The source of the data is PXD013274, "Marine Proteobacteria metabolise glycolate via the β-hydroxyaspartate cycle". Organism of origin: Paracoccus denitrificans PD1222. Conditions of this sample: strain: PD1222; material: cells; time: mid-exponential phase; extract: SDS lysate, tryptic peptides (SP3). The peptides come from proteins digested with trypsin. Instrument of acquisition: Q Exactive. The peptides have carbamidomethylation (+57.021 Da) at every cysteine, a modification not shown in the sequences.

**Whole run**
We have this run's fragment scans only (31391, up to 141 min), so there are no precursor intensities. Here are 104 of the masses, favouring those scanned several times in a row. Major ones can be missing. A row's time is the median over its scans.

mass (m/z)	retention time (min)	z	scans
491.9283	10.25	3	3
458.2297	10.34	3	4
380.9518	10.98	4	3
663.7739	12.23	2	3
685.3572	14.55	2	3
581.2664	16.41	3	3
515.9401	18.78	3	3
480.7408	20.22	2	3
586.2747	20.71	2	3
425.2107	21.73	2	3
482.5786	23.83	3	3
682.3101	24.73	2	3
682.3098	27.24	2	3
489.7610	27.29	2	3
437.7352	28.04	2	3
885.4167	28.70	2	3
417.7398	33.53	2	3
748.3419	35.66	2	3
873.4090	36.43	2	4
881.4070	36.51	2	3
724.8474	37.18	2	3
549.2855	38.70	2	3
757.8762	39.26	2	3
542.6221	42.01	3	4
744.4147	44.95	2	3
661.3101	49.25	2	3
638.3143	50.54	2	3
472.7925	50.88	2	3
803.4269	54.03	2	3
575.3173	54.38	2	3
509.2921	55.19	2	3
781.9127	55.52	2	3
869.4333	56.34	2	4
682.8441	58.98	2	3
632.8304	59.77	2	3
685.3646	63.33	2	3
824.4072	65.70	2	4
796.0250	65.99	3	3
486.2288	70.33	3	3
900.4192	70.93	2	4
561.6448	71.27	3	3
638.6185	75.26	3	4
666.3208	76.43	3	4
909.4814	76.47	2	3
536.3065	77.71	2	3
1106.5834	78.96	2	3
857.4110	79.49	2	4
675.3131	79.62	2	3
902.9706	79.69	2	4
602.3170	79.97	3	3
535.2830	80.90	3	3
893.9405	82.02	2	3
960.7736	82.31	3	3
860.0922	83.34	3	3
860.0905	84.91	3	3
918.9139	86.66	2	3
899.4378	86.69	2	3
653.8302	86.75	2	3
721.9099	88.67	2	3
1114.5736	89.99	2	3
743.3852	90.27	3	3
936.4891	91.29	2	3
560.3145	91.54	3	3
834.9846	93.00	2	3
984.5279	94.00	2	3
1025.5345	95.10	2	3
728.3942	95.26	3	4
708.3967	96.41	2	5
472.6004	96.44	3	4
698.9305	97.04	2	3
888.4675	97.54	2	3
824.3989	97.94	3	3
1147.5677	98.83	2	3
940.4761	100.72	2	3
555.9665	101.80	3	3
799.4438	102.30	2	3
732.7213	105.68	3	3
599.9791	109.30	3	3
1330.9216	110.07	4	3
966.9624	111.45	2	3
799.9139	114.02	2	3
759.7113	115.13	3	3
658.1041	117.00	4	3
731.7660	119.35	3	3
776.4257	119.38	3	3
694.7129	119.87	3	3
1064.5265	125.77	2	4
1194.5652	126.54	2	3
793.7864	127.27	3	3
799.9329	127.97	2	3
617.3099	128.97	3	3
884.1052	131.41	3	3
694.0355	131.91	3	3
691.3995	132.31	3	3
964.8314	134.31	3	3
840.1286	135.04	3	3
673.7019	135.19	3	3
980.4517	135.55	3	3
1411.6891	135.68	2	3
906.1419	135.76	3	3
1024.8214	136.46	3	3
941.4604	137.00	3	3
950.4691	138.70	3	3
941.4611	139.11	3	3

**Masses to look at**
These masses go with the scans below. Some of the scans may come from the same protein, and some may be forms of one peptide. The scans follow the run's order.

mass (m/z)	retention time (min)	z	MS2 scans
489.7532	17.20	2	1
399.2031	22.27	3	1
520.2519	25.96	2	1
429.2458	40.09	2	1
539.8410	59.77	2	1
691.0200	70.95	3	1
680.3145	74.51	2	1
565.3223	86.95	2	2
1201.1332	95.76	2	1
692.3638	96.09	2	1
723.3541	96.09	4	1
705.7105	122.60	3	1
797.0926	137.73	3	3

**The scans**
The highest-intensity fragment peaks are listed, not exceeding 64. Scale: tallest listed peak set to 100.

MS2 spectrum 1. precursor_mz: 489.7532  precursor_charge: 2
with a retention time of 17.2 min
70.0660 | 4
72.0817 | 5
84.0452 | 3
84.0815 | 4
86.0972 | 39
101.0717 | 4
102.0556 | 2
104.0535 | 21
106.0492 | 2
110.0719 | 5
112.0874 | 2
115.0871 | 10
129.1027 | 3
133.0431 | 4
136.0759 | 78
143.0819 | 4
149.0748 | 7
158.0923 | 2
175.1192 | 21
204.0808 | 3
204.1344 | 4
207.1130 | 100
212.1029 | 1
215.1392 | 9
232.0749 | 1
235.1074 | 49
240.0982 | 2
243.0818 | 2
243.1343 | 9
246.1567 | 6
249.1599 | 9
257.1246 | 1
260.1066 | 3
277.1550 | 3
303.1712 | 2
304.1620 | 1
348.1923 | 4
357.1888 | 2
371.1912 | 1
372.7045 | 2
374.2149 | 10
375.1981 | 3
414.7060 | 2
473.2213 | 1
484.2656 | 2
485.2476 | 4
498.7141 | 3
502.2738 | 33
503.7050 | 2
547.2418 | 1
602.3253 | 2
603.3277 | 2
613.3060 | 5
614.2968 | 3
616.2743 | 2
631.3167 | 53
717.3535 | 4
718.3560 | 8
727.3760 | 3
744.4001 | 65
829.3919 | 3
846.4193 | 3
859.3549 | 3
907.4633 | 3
Shortlist: {"AYLEQQAR": "confident, 99%"}
Source protein: DNA-binding protein (Pden_2263, A1B4B1)
Labelled peaks: 84.0452: imm. E-H2O, 86.0972: imm. L/I, 101.0717: imm. Q, 102.0556: imm. E, 112.0874: imm. R-NH3, 136.0759: imm. Y, 158.0923: y1-NH3, 175.1192: y1, 207.1130: a2, 215.1392: int LE-CO, 235.1074: b2, 243.1343: int LE, 246.1567: y2, 249.1599: int YL-CO, 257.1246: int QQ, 277.1550: int YL, 348.1923: b3, 357.1888: y3-NH3, 371.1912: int LEQ, 372.7045: y6++, 374.2149: y3, 484.2656: y4-H2O, 485.2476: y4-NH3, 502.2738: y4, 613.3060: y5-H2O, 631.3167: y5, 727.3760: y6-NH3, 744.4001: y6, 907.4633: y7

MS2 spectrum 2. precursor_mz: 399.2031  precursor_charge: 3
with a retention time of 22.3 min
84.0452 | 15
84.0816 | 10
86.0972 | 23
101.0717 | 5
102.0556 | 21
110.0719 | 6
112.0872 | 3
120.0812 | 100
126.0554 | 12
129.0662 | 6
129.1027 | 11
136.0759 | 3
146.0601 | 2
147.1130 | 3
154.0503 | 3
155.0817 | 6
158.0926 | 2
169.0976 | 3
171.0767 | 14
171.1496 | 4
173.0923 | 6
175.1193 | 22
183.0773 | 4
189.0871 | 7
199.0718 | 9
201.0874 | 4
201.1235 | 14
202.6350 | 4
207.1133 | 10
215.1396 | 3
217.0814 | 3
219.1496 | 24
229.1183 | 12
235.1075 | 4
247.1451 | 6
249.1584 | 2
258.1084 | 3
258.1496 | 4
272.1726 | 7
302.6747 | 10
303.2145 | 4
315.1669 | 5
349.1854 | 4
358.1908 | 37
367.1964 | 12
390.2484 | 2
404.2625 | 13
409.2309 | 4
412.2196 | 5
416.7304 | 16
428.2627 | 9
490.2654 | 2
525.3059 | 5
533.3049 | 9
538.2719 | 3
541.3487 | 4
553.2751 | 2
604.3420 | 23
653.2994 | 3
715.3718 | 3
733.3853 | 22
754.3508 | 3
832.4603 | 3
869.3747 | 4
Shortlist: {"ESFVEAETKR": "confident, 99%"}
Source protein: DNA-binding protein (Pden_2263, A1B4B1)
Labelled peaks: 84.0452: imm. E-H2O, 84.0816: imm. K-NH3, 102.0556: a1, 112.0872: imm. R-NH3, 120.0812: imm. F, 158.0926: y1-NH3, 173.0923: int EA-CO, 175.1193: y1, 183.0773: int EA-H2O, 189.0871: a2, 199.0718: b2-H2O, 201.0874: int EA, 201.1235: int VE-CO, 202.6350: y3++, 207.1133: int SF-CO, 217.0814: b2, 219.1496: int FV-CO, 229.1183: int VE, 235.1075: int SF, 247.1451: int FV, 258.1496: y4-H2O++, 302.6747: y5++, 303.2145: y2, 358.1908: y6-H2O++, 367.1964: y6++, 404.2625: y3, 416.7304: y7++, 490.2654: y8++, 533.3049: y4, 604.3420: y5, 715.3718: y6-H2O, 733.3853: y6, 832.4603: y7

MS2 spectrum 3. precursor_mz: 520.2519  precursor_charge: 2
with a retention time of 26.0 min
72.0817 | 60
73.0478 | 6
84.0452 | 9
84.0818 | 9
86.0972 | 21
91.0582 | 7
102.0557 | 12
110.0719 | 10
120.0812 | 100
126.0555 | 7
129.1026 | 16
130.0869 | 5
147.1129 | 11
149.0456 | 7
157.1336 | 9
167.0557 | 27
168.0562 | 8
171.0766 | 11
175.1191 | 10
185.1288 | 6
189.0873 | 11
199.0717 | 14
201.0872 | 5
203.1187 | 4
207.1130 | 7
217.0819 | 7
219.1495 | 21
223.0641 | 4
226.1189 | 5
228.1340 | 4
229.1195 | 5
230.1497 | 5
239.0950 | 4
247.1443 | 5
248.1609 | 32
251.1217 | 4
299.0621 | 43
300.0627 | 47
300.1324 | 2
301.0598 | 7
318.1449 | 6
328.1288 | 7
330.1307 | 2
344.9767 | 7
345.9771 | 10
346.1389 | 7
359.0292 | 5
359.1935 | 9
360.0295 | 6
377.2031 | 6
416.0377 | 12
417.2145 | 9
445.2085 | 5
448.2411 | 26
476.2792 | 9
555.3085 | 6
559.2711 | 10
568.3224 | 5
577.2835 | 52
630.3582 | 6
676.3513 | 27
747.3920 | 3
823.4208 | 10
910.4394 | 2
Compared with scan 2, the neutral mass is about 156.10 Da lighter. Recurring here: scan 2's b2. Shifted by that mass: scan 2's y2 to 147.1129 (y1 here), y3 to 248.1609 (y2 here), y4 to 377.2031 (y3 here), y5 to 448.2411 (y4 here), y6 to 577.2835 (y5 here).
Shortlist: {"ESFVEAETK": "confident, 99%"}
Source protein: DNA-binding protein (Pden_2263, A1B4B1)
Labelled peaks: 72.0817: imm. V, 84.0452: imm. E-H2O, 84.0818: imm. K-NH3, 102.0557: a1, 120.0812: imm. F, 129.1026: y1-H2O, 130.0869: y1-NH3, 147.1129: y1, 189.0873: a2, 199.0717: b2-H2O, 201.0872: int EA, 217.0819: b2, 219.1495: int FV-CO, 229.1195: int VE, 230.1497: y2-H2O, 247.1443: int FV, 248.1609: y2, 330.1307: int EAE, 346.1389: b3-H2O, 359.1935: y3-H2O, 377.2031: y3, 445.2085: b4-H2O, 448.2411: y4, 559.2711: y5-H2O, 577.2835: y5, 676.3513: y6, 823.4208: y7

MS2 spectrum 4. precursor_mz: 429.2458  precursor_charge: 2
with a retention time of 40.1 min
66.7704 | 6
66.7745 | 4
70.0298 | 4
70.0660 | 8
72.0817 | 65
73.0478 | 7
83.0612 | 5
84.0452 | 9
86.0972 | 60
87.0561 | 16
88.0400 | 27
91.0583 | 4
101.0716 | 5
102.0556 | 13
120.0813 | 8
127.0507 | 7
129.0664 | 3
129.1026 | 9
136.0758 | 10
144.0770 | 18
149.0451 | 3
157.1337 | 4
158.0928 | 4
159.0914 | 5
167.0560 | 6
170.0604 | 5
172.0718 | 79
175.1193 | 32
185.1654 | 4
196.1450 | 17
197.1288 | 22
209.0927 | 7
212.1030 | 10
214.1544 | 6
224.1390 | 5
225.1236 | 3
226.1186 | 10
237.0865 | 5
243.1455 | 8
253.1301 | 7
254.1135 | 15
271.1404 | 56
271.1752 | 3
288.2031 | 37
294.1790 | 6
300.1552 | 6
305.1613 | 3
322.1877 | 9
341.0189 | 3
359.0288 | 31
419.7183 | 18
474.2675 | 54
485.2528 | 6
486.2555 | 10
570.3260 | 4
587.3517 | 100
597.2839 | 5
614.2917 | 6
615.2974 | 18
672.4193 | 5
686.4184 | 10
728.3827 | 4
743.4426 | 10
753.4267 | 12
Shortlist: {"NGVLGEIR": "confident, 99%"}
Source protein: DNA-binding protein (Pden_2263, A1B4B1)
Labelled peaks: 72.0817: imm. V, 84.0452: imm. E-H2O, 86.0972: imm. L/I, 87.0561: a1, 102.0556: imm. E, 144.0770: a2, 158.0928: y1-NH3, 172.0718: b2, 175.1193: y1, 243.1455: a3, 253.1301: b3-H2O, 254.1135: b3-NH3, 271.1404: b3, 271.1752: y2-NH3, 288.2031: y2, 294.1790: y5++, 300.1552: int LGE, 474.2675: y4, 570.3260: y5-NH3, 587.3517: y5, 686.4184: y6, 743.4426: y7

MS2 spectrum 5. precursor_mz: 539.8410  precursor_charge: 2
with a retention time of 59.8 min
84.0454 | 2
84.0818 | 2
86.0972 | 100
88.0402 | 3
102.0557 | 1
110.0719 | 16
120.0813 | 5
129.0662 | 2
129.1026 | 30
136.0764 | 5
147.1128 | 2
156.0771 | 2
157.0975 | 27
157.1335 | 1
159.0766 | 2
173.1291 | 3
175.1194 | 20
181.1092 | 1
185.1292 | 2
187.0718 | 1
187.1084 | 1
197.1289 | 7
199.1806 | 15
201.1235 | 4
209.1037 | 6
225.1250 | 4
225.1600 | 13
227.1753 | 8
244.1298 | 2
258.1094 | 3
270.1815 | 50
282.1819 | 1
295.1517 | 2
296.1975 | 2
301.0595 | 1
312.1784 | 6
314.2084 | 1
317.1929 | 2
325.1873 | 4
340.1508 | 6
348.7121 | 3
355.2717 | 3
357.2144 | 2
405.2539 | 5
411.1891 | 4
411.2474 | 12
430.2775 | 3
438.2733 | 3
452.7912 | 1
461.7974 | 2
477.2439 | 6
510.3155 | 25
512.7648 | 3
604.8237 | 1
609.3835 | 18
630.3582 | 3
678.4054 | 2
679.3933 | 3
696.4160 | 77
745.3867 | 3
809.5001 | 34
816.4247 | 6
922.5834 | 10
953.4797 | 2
Shortlist: {"GVLLSVVVHR": "confident, 99%"}
Source protein: DNA-binding protein (Pden_2263, A1B4B1)
Labelled peaks: 86.0972: imm. L/I, 110.0719: imm. H, 129.1026: a2, 157.0975: b2, 173.1291: int LS-CO, 175.1194: y1, 187.1084: int SV, 199.1806: int LL-CO, 201.1235: int LS, 227.1753: int LL, 270.1815: b3, 295.1517: y2-NH3, 296.1975: int LLS-H2O, 312.1784: y2, 314.2084: int LLS, 348.7121: y6++, 405.2539: y7++, 411.2474: y3, 461.7974: y8++, 510.3155: y4, 609.3835: y5, 678.4054: y6-H2O, 679.3933: y6-NH3, 696.4160: y6, 809.5001: y7, 922.5834: y8

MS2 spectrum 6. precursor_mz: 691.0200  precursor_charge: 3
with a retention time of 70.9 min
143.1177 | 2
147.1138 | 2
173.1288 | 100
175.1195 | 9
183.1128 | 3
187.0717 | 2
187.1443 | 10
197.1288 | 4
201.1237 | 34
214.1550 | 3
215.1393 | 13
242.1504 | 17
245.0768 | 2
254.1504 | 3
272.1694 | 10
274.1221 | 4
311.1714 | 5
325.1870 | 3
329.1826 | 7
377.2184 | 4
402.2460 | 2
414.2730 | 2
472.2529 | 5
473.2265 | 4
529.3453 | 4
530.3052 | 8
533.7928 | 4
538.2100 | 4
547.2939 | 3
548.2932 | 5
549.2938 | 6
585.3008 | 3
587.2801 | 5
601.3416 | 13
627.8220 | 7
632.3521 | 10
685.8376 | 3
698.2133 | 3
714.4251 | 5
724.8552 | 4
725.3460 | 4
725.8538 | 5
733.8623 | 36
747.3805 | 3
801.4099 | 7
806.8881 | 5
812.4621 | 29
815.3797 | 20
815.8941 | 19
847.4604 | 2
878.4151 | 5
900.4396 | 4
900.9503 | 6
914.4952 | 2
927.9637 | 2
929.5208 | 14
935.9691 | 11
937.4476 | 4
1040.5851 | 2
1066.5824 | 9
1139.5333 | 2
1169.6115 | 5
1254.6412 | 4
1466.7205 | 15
Shortlist: {"TVAGIYPDGMHNTIAGALNR": "confident, 99%"}
Source protein: ThuA-like domain-containing protein (Pden_4438, A1BAF8)
Labelled peaks: 173.1288: a2, 175.1195: y1, 183.1128: b2-H2O, 187.1443: int TI-CO, 197.1288: int TI-H2O, 201.1237: b2, 215.1393: int TI, 242.1504: int AGI, 254.1504: b3-H2O, 311.1714: b4-H2O, 329.1826: b4, 402.2460: y3, 530.3052: y5, 533.7928: y10++, 538.2100: int PDGMH, 601.3416: y6, 627.8220: y12++, 714.4251: y7, 724.8552: y14-H2O++, 725.3460: y14-NH3++, 725.8538: y14-NH3++ M+1, 733.8623: y14++, 806.8881: y15-NH3++, 900.4396: y17++, 929.5208: y9, 935.9691: y18++, 1066.5824: y10, 1254.6412: y12, 1466.7205: y14

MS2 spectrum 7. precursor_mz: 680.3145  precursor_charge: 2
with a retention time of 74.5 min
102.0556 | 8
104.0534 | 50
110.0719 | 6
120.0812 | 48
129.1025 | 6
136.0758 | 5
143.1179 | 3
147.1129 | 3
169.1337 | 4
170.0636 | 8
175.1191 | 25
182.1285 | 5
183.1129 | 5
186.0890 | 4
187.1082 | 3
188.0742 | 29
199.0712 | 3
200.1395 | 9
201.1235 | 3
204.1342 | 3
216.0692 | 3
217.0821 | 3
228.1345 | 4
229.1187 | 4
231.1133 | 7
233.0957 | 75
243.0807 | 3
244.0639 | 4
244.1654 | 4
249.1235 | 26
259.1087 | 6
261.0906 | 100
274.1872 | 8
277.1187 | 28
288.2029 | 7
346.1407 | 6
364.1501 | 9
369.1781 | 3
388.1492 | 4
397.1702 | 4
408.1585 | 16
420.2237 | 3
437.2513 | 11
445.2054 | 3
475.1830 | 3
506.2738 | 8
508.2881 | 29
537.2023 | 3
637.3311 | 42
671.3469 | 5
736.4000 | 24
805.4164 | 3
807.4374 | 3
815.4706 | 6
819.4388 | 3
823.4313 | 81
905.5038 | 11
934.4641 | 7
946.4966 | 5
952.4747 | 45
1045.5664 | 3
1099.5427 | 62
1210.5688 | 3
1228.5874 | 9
Shortlist: {"MEFESVEAYVR": "confident, 99%"}
Source protein: DNA-binding protein (Pden_2263, A1B4B1)
Labelled peaks: 102.0556: imm. E, 104.0534: imm. M, 120.0812: imm. F, 136.0758: imm. Y, 175.1191: y1, 187.1082: int SV, 199.0712: int ES-H2O, 201.1235: int VE-CO, 217.0821: int ES, 229.1187: int VE, 233.0957: a2, 243.0807: b2-H2O, 249.1235: int EF-CO, 259.1087: int EF-H2O, 261.0906: b2, 274.1872: y2, 277.1187: int EF, 346.1407: int FES-H2O, 364.1501: int FES, 408.1585: b3, 420.2237: y3-NH3, 437.2513: y3, 508.2881: y4, 537.2023: b4, 637.3311: y5, 736.4000: y6, 805.4164: y7-H2O, 823.4313: y7, 934.4641: y8-H2O, 952.4747: y8, 1099.5427: y9, 1210.5688: y10-H2O, 1228.5874: y10

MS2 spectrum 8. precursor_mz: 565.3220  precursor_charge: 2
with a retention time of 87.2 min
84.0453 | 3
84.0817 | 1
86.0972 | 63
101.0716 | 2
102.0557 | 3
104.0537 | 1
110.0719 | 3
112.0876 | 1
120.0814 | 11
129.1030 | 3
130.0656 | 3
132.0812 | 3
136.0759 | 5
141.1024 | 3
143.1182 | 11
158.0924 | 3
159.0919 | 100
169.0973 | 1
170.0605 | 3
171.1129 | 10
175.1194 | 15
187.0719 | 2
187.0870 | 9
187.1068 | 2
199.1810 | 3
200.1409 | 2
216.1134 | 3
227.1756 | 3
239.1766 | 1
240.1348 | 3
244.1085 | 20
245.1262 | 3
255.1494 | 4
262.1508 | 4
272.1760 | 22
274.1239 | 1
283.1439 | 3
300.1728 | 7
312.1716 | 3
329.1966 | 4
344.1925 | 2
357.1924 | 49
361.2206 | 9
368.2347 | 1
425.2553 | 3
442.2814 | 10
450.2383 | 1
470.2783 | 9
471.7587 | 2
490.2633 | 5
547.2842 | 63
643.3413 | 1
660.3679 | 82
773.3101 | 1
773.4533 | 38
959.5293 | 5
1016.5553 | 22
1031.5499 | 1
Shortlist: {"IGWILGEVSR": "confident, 99%"}
Source protein: DNA-binding protein (Pden_2263, A1B4B1)
Labelled peaks: 84.0453: imm. E-H2O, 86.0972: imm. L/I, 102.0557: imm. E, 112.0876: imm. R-NH3, 143.1182: a2, 158.0924: y1-NH3, 159.0919: imm. W, 169.0973: int VS-H2O, 171.1129: b2, 175.1194: y1, 187.0719: int GE, 187.1068: int VS, 199.1810: int IL-CO, 216.1134: int GW-CO, 227.1756: int IL, 244.1085: int GW, 245.1262: y2-NH3, 262.1508: y2, 272.1760: int WI-CO, 300.1728: int WI, 329.1966: a3, 344.1925: y3-NH3, 357.1924: b3, 361.2206: y3, 442.2814: a4, 470.2783: b4, 471.7587: y8-NH3++, 490.2633: y4, 547.2842: y5, 643.3413: y6-NH3, 660.3679: y6, 773.4533: y7, 959.5293: y8, 1016.5553: y9

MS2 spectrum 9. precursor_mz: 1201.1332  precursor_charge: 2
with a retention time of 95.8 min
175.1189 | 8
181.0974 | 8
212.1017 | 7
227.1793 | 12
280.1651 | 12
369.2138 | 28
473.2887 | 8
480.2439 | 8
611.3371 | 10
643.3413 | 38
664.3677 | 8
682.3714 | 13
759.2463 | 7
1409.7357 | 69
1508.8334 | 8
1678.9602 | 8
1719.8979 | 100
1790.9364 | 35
Shortlist: {"LAEPTVAPNVPVEQALEPIEER": "possible, 60%", "another sequence or form": "possible, 40%"}
Source protein: ThuA-like domain-containing protein (Pden_4438, A1BAF8), if the peptide is right
Labelled peaks: 175.1189: y1, 212.1017: int PN, 369.2138: int PTVA, 611.3371: b6, 643.3413: y5, 664.3677: b7-H2O, 682.3714: b7, 1409.7357: y12, 1719.8979: y15, 1790.9364: y16

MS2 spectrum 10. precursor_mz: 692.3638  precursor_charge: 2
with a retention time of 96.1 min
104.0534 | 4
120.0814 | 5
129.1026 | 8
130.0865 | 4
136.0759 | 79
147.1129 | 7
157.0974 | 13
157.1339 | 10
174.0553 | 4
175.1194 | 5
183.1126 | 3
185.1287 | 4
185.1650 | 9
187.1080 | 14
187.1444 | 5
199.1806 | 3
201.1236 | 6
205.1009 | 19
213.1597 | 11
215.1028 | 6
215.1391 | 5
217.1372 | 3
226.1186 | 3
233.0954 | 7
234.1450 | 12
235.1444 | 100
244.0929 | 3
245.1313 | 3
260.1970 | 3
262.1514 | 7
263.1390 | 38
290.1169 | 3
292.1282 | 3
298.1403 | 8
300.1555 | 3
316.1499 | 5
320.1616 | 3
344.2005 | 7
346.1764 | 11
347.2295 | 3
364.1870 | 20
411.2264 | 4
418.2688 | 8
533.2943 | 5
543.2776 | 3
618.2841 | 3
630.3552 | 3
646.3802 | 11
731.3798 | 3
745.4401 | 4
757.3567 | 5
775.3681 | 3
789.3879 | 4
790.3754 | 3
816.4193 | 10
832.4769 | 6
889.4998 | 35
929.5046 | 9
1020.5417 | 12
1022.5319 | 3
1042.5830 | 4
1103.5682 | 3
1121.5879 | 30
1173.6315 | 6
Shortlist: {"YVTMGSVLDAISK": "confident, 99%"}
Source protein: DNA-binding protein (Pden_2263, A1B4B1)
Labelled peaks: 104.0534: imm. M, 129.1026: y1-H2O, 130.0865: y1-NH3, 136.0759: imm. Y, 147.1129: y1, 157.1339: int AI-CO, 183.1126: int VT-H2O, 185.1287: int AI, 185.1650: int VL-CO, 187.1080: int SV, 201.1236: int VT, 205.1009: int TM-CO, 213.1597: int VL, 233.0954: int TM, 234.1450: y2, 235.1444: a2, 245.1313: b2-H2O, 263.1390: b2, 290.1169: int TMG, 300.1555: int LDA, 346.1764: b3-H2O, 347.2295: y3, 364.1870: b3, 418.2688: y4, 533.2943: y5, 646.3802: y6, 745.4401: y7, 832.4769: y8, 889.4998: y9, 1020.5417: y10, 1103.5682: y11-H2O, 1121.5879: y11

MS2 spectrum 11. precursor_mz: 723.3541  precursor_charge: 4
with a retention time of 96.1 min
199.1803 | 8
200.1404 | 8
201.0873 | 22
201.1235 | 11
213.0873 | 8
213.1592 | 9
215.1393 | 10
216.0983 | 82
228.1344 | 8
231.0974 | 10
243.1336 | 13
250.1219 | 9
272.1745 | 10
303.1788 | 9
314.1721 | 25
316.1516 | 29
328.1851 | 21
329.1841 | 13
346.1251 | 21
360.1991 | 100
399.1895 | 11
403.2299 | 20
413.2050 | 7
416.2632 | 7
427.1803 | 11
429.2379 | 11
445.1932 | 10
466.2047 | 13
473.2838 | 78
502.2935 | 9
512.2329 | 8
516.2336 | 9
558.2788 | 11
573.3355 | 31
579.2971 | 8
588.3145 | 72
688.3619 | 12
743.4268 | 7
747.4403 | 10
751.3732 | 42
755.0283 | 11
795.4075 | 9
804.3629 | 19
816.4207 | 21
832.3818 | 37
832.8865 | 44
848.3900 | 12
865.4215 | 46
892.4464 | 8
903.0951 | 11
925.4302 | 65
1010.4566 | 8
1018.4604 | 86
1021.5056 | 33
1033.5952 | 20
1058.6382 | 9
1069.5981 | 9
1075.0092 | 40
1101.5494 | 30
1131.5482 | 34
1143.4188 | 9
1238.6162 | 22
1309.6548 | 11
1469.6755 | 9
Shortlist: {"LAETDVLIWWGHCAHGEVQDAVVER": "confident, 98%"}
Source protein: ThuA-like domain-containing protein (Pden_4438, A1BAF8)
Labelled peaks: 314.1721: b3, 316.1516: int TDV, 328.1851: int DVL, 346.1251: int ETD, 403.2299: y3, 445.1932: int ETDV, 502.2935: y4, 512.2329: b5-H2O, 573.3355: y5, 688.3619: y6, 816.4207: y7, 832.3818: y15++, 832.8865: y15++ M+1, 925.4302: y16++, 1018.4604: y17++, 1075.0092: y18++, 1101.5494: y10, 1131.5482: y19++, 1238.6162: y11, 1309.6548: y12, 1469.6755: y13

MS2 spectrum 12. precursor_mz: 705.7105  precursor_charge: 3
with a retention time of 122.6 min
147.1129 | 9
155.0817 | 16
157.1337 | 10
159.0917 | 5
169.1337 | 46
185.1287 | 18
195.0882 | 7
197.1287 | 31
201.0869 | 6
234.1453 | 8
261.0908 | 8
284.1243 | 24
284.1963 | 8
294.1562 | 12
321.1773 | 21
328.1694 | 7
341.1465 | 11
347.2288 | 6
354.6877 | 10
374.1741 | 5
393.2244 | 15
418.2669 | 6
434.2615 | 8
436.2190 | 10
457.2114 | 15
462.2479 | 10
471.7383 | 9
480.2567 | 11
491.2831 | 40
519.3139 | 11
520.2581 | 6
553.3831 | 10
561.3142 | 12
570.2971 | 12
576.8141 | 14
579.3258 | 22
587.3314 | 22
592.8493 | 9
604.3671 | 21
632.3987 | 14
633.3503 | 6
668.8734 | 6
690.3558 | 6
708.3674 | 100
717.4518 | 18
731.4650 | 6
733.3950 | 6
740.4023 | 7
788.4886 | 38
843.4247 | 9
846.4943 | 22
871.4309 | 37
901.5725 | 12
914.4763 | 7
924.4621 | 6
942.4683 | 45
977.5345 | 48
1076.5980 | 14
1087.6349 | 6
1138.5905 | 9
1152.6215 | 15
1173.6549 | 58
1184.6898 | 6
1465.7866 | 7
Shortlist: {"HGVVSVEYAPVMELLGLSSK": "confident, 99%"}
Source protein: DNA-binding protein (Pden_2263, A1B4B1)
Labelled peaks: 147.1129: y1, 169.1337: int PV-CO, 195.0882: b2, 197.1287: int PV, 234.1453: y2, 261.0908: int ME, 294.1562: b3, 321.1773: y3, 328.1694: int PVM, 354.6877: b7++, 374.1741: int MEL, 393.2244: b4, 434.2615: y4, 436.2190: b8++, 457.2114: int PVME, 462.2479: b5-H2O, 471.7383: b9++, 480.2567: b5, 491.2831: y5, 561.3142: b6-H2O, 570.2971: int PVMEL, 579.3258: b6, 587.3314: y11++, 604.3671: y6, 690.3558: b7-H2O, 708.3674: b7, 717.4518: y7, 846.4943: y8, 871.4309: b8, 914.4763: a9, 924.4621: b9-H2O, 942.4683: b9, 977.5345: y9, 1076.5980: y10, 1138.5905: b11, 1173.6549: y11
Likely interfering peptide: LAVLRPQMQDIAELGPGEIGVLTASIK (4+), giving 185.1287: b2, 284.1963: b3, 347.2288: y3, 418.2669: y4, 519.3139: y5, 553.3831: b5, 632.3987: y6, 731.4650: y7, 788.4886: y8, 901.5725: y9, 1087.6349: y11, 1152.6215: b10, 1184.6898: y12, 1465.7866: b13

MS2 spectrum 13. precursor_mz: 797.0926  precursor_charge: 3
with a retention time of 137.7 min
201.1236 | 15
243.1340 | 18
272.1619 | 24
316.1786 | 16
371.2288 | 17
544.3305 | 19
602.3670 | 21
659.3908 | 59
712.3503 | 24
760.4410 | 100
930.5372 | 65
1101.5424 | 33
Shortlist: {"SLAVMPVPM[+15.9949]AADLFGITGAGIVSR": "possible, 55%", "SLAVM[+15.9949]PVPMAADLFGITGAGIVSR": "unlikely, 35%"}
The doubt is over which residue is modified.
Source protein: DNA-binding protein (Pden_2263, A1B4B1)
Labelled peaks (first sequence): 201.1236: b2, 272.1619: b3, 371.2288: b4, 602.3670: y6, 659.3908: y7, 760.4410: y8, 930.5372: y10

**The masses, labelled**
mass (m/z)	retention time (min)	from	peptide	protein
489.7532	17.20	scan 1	AYLEQQAR	DNA-binding protein (A1B4B1)
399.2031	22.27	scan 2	ESFVEAETKR	DNA-binding protein (A1B4B1)
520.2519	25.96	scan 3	ESFVEAETK	DNA-binding protein (A1B4B1)
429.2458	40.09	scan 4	NGVLGEIR	DNA-binding protein (A1B4B1)
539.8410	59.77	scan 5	GVLLSVVVHR	DNA-binding protein (A1B4B1)
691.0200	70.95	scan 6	TVAGIYPDGMHNTIAGALNR	ThuA-like domain-containing protein (A1BAF8)
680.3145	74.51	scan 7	MEFESVEAYVR	DNA-binding protein (A1B4B1)
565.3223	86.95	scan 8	IGWILGEVSR	DNA-binding protein (A1B4B1)
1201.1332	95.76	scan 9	LAEPTVAPNVPVEQALEPIEER (uncertain)	ThuA-like domain-containing protein (A1BAF8), if the peptide is right
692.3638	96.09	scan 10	YVTMGSVLDAISK	DNA-binding protein (A1B4B1)
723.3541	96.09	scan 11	LAETDVLIWWGHCAHGEVQDAVVER	ThuA-like domain-containing protein (A1BAF8)
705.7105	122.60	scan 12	HGVVSVEYAPVMELLGLSSK	DNA-binding protein (A1B4B1)
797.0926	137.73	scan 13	SLAVMPVPM[+15.9949]AADLFGITGAGIVSR (site uncertain)	DNA-binding protein (A1B4B1)

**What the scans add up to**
- Scans 1, 2, 3, 4, 5, 7, 8, 10, 12 and 13: 10 peptides of DNA-binding protein (Pden_2263, A1B4B1). These scans cover residues 1-11, 18-41, 44-51, 57-69, 79-106, 114-123, 130-139 and 169-178 of its 185 residues.
- Scans 6 and 11: 2 peptides of ThuA-like domain-containing protein (Pden_4438, A1BAF8). These scans cover residues 19-38 and 61-85 of its 261 residues. Scan 9 may belong here too.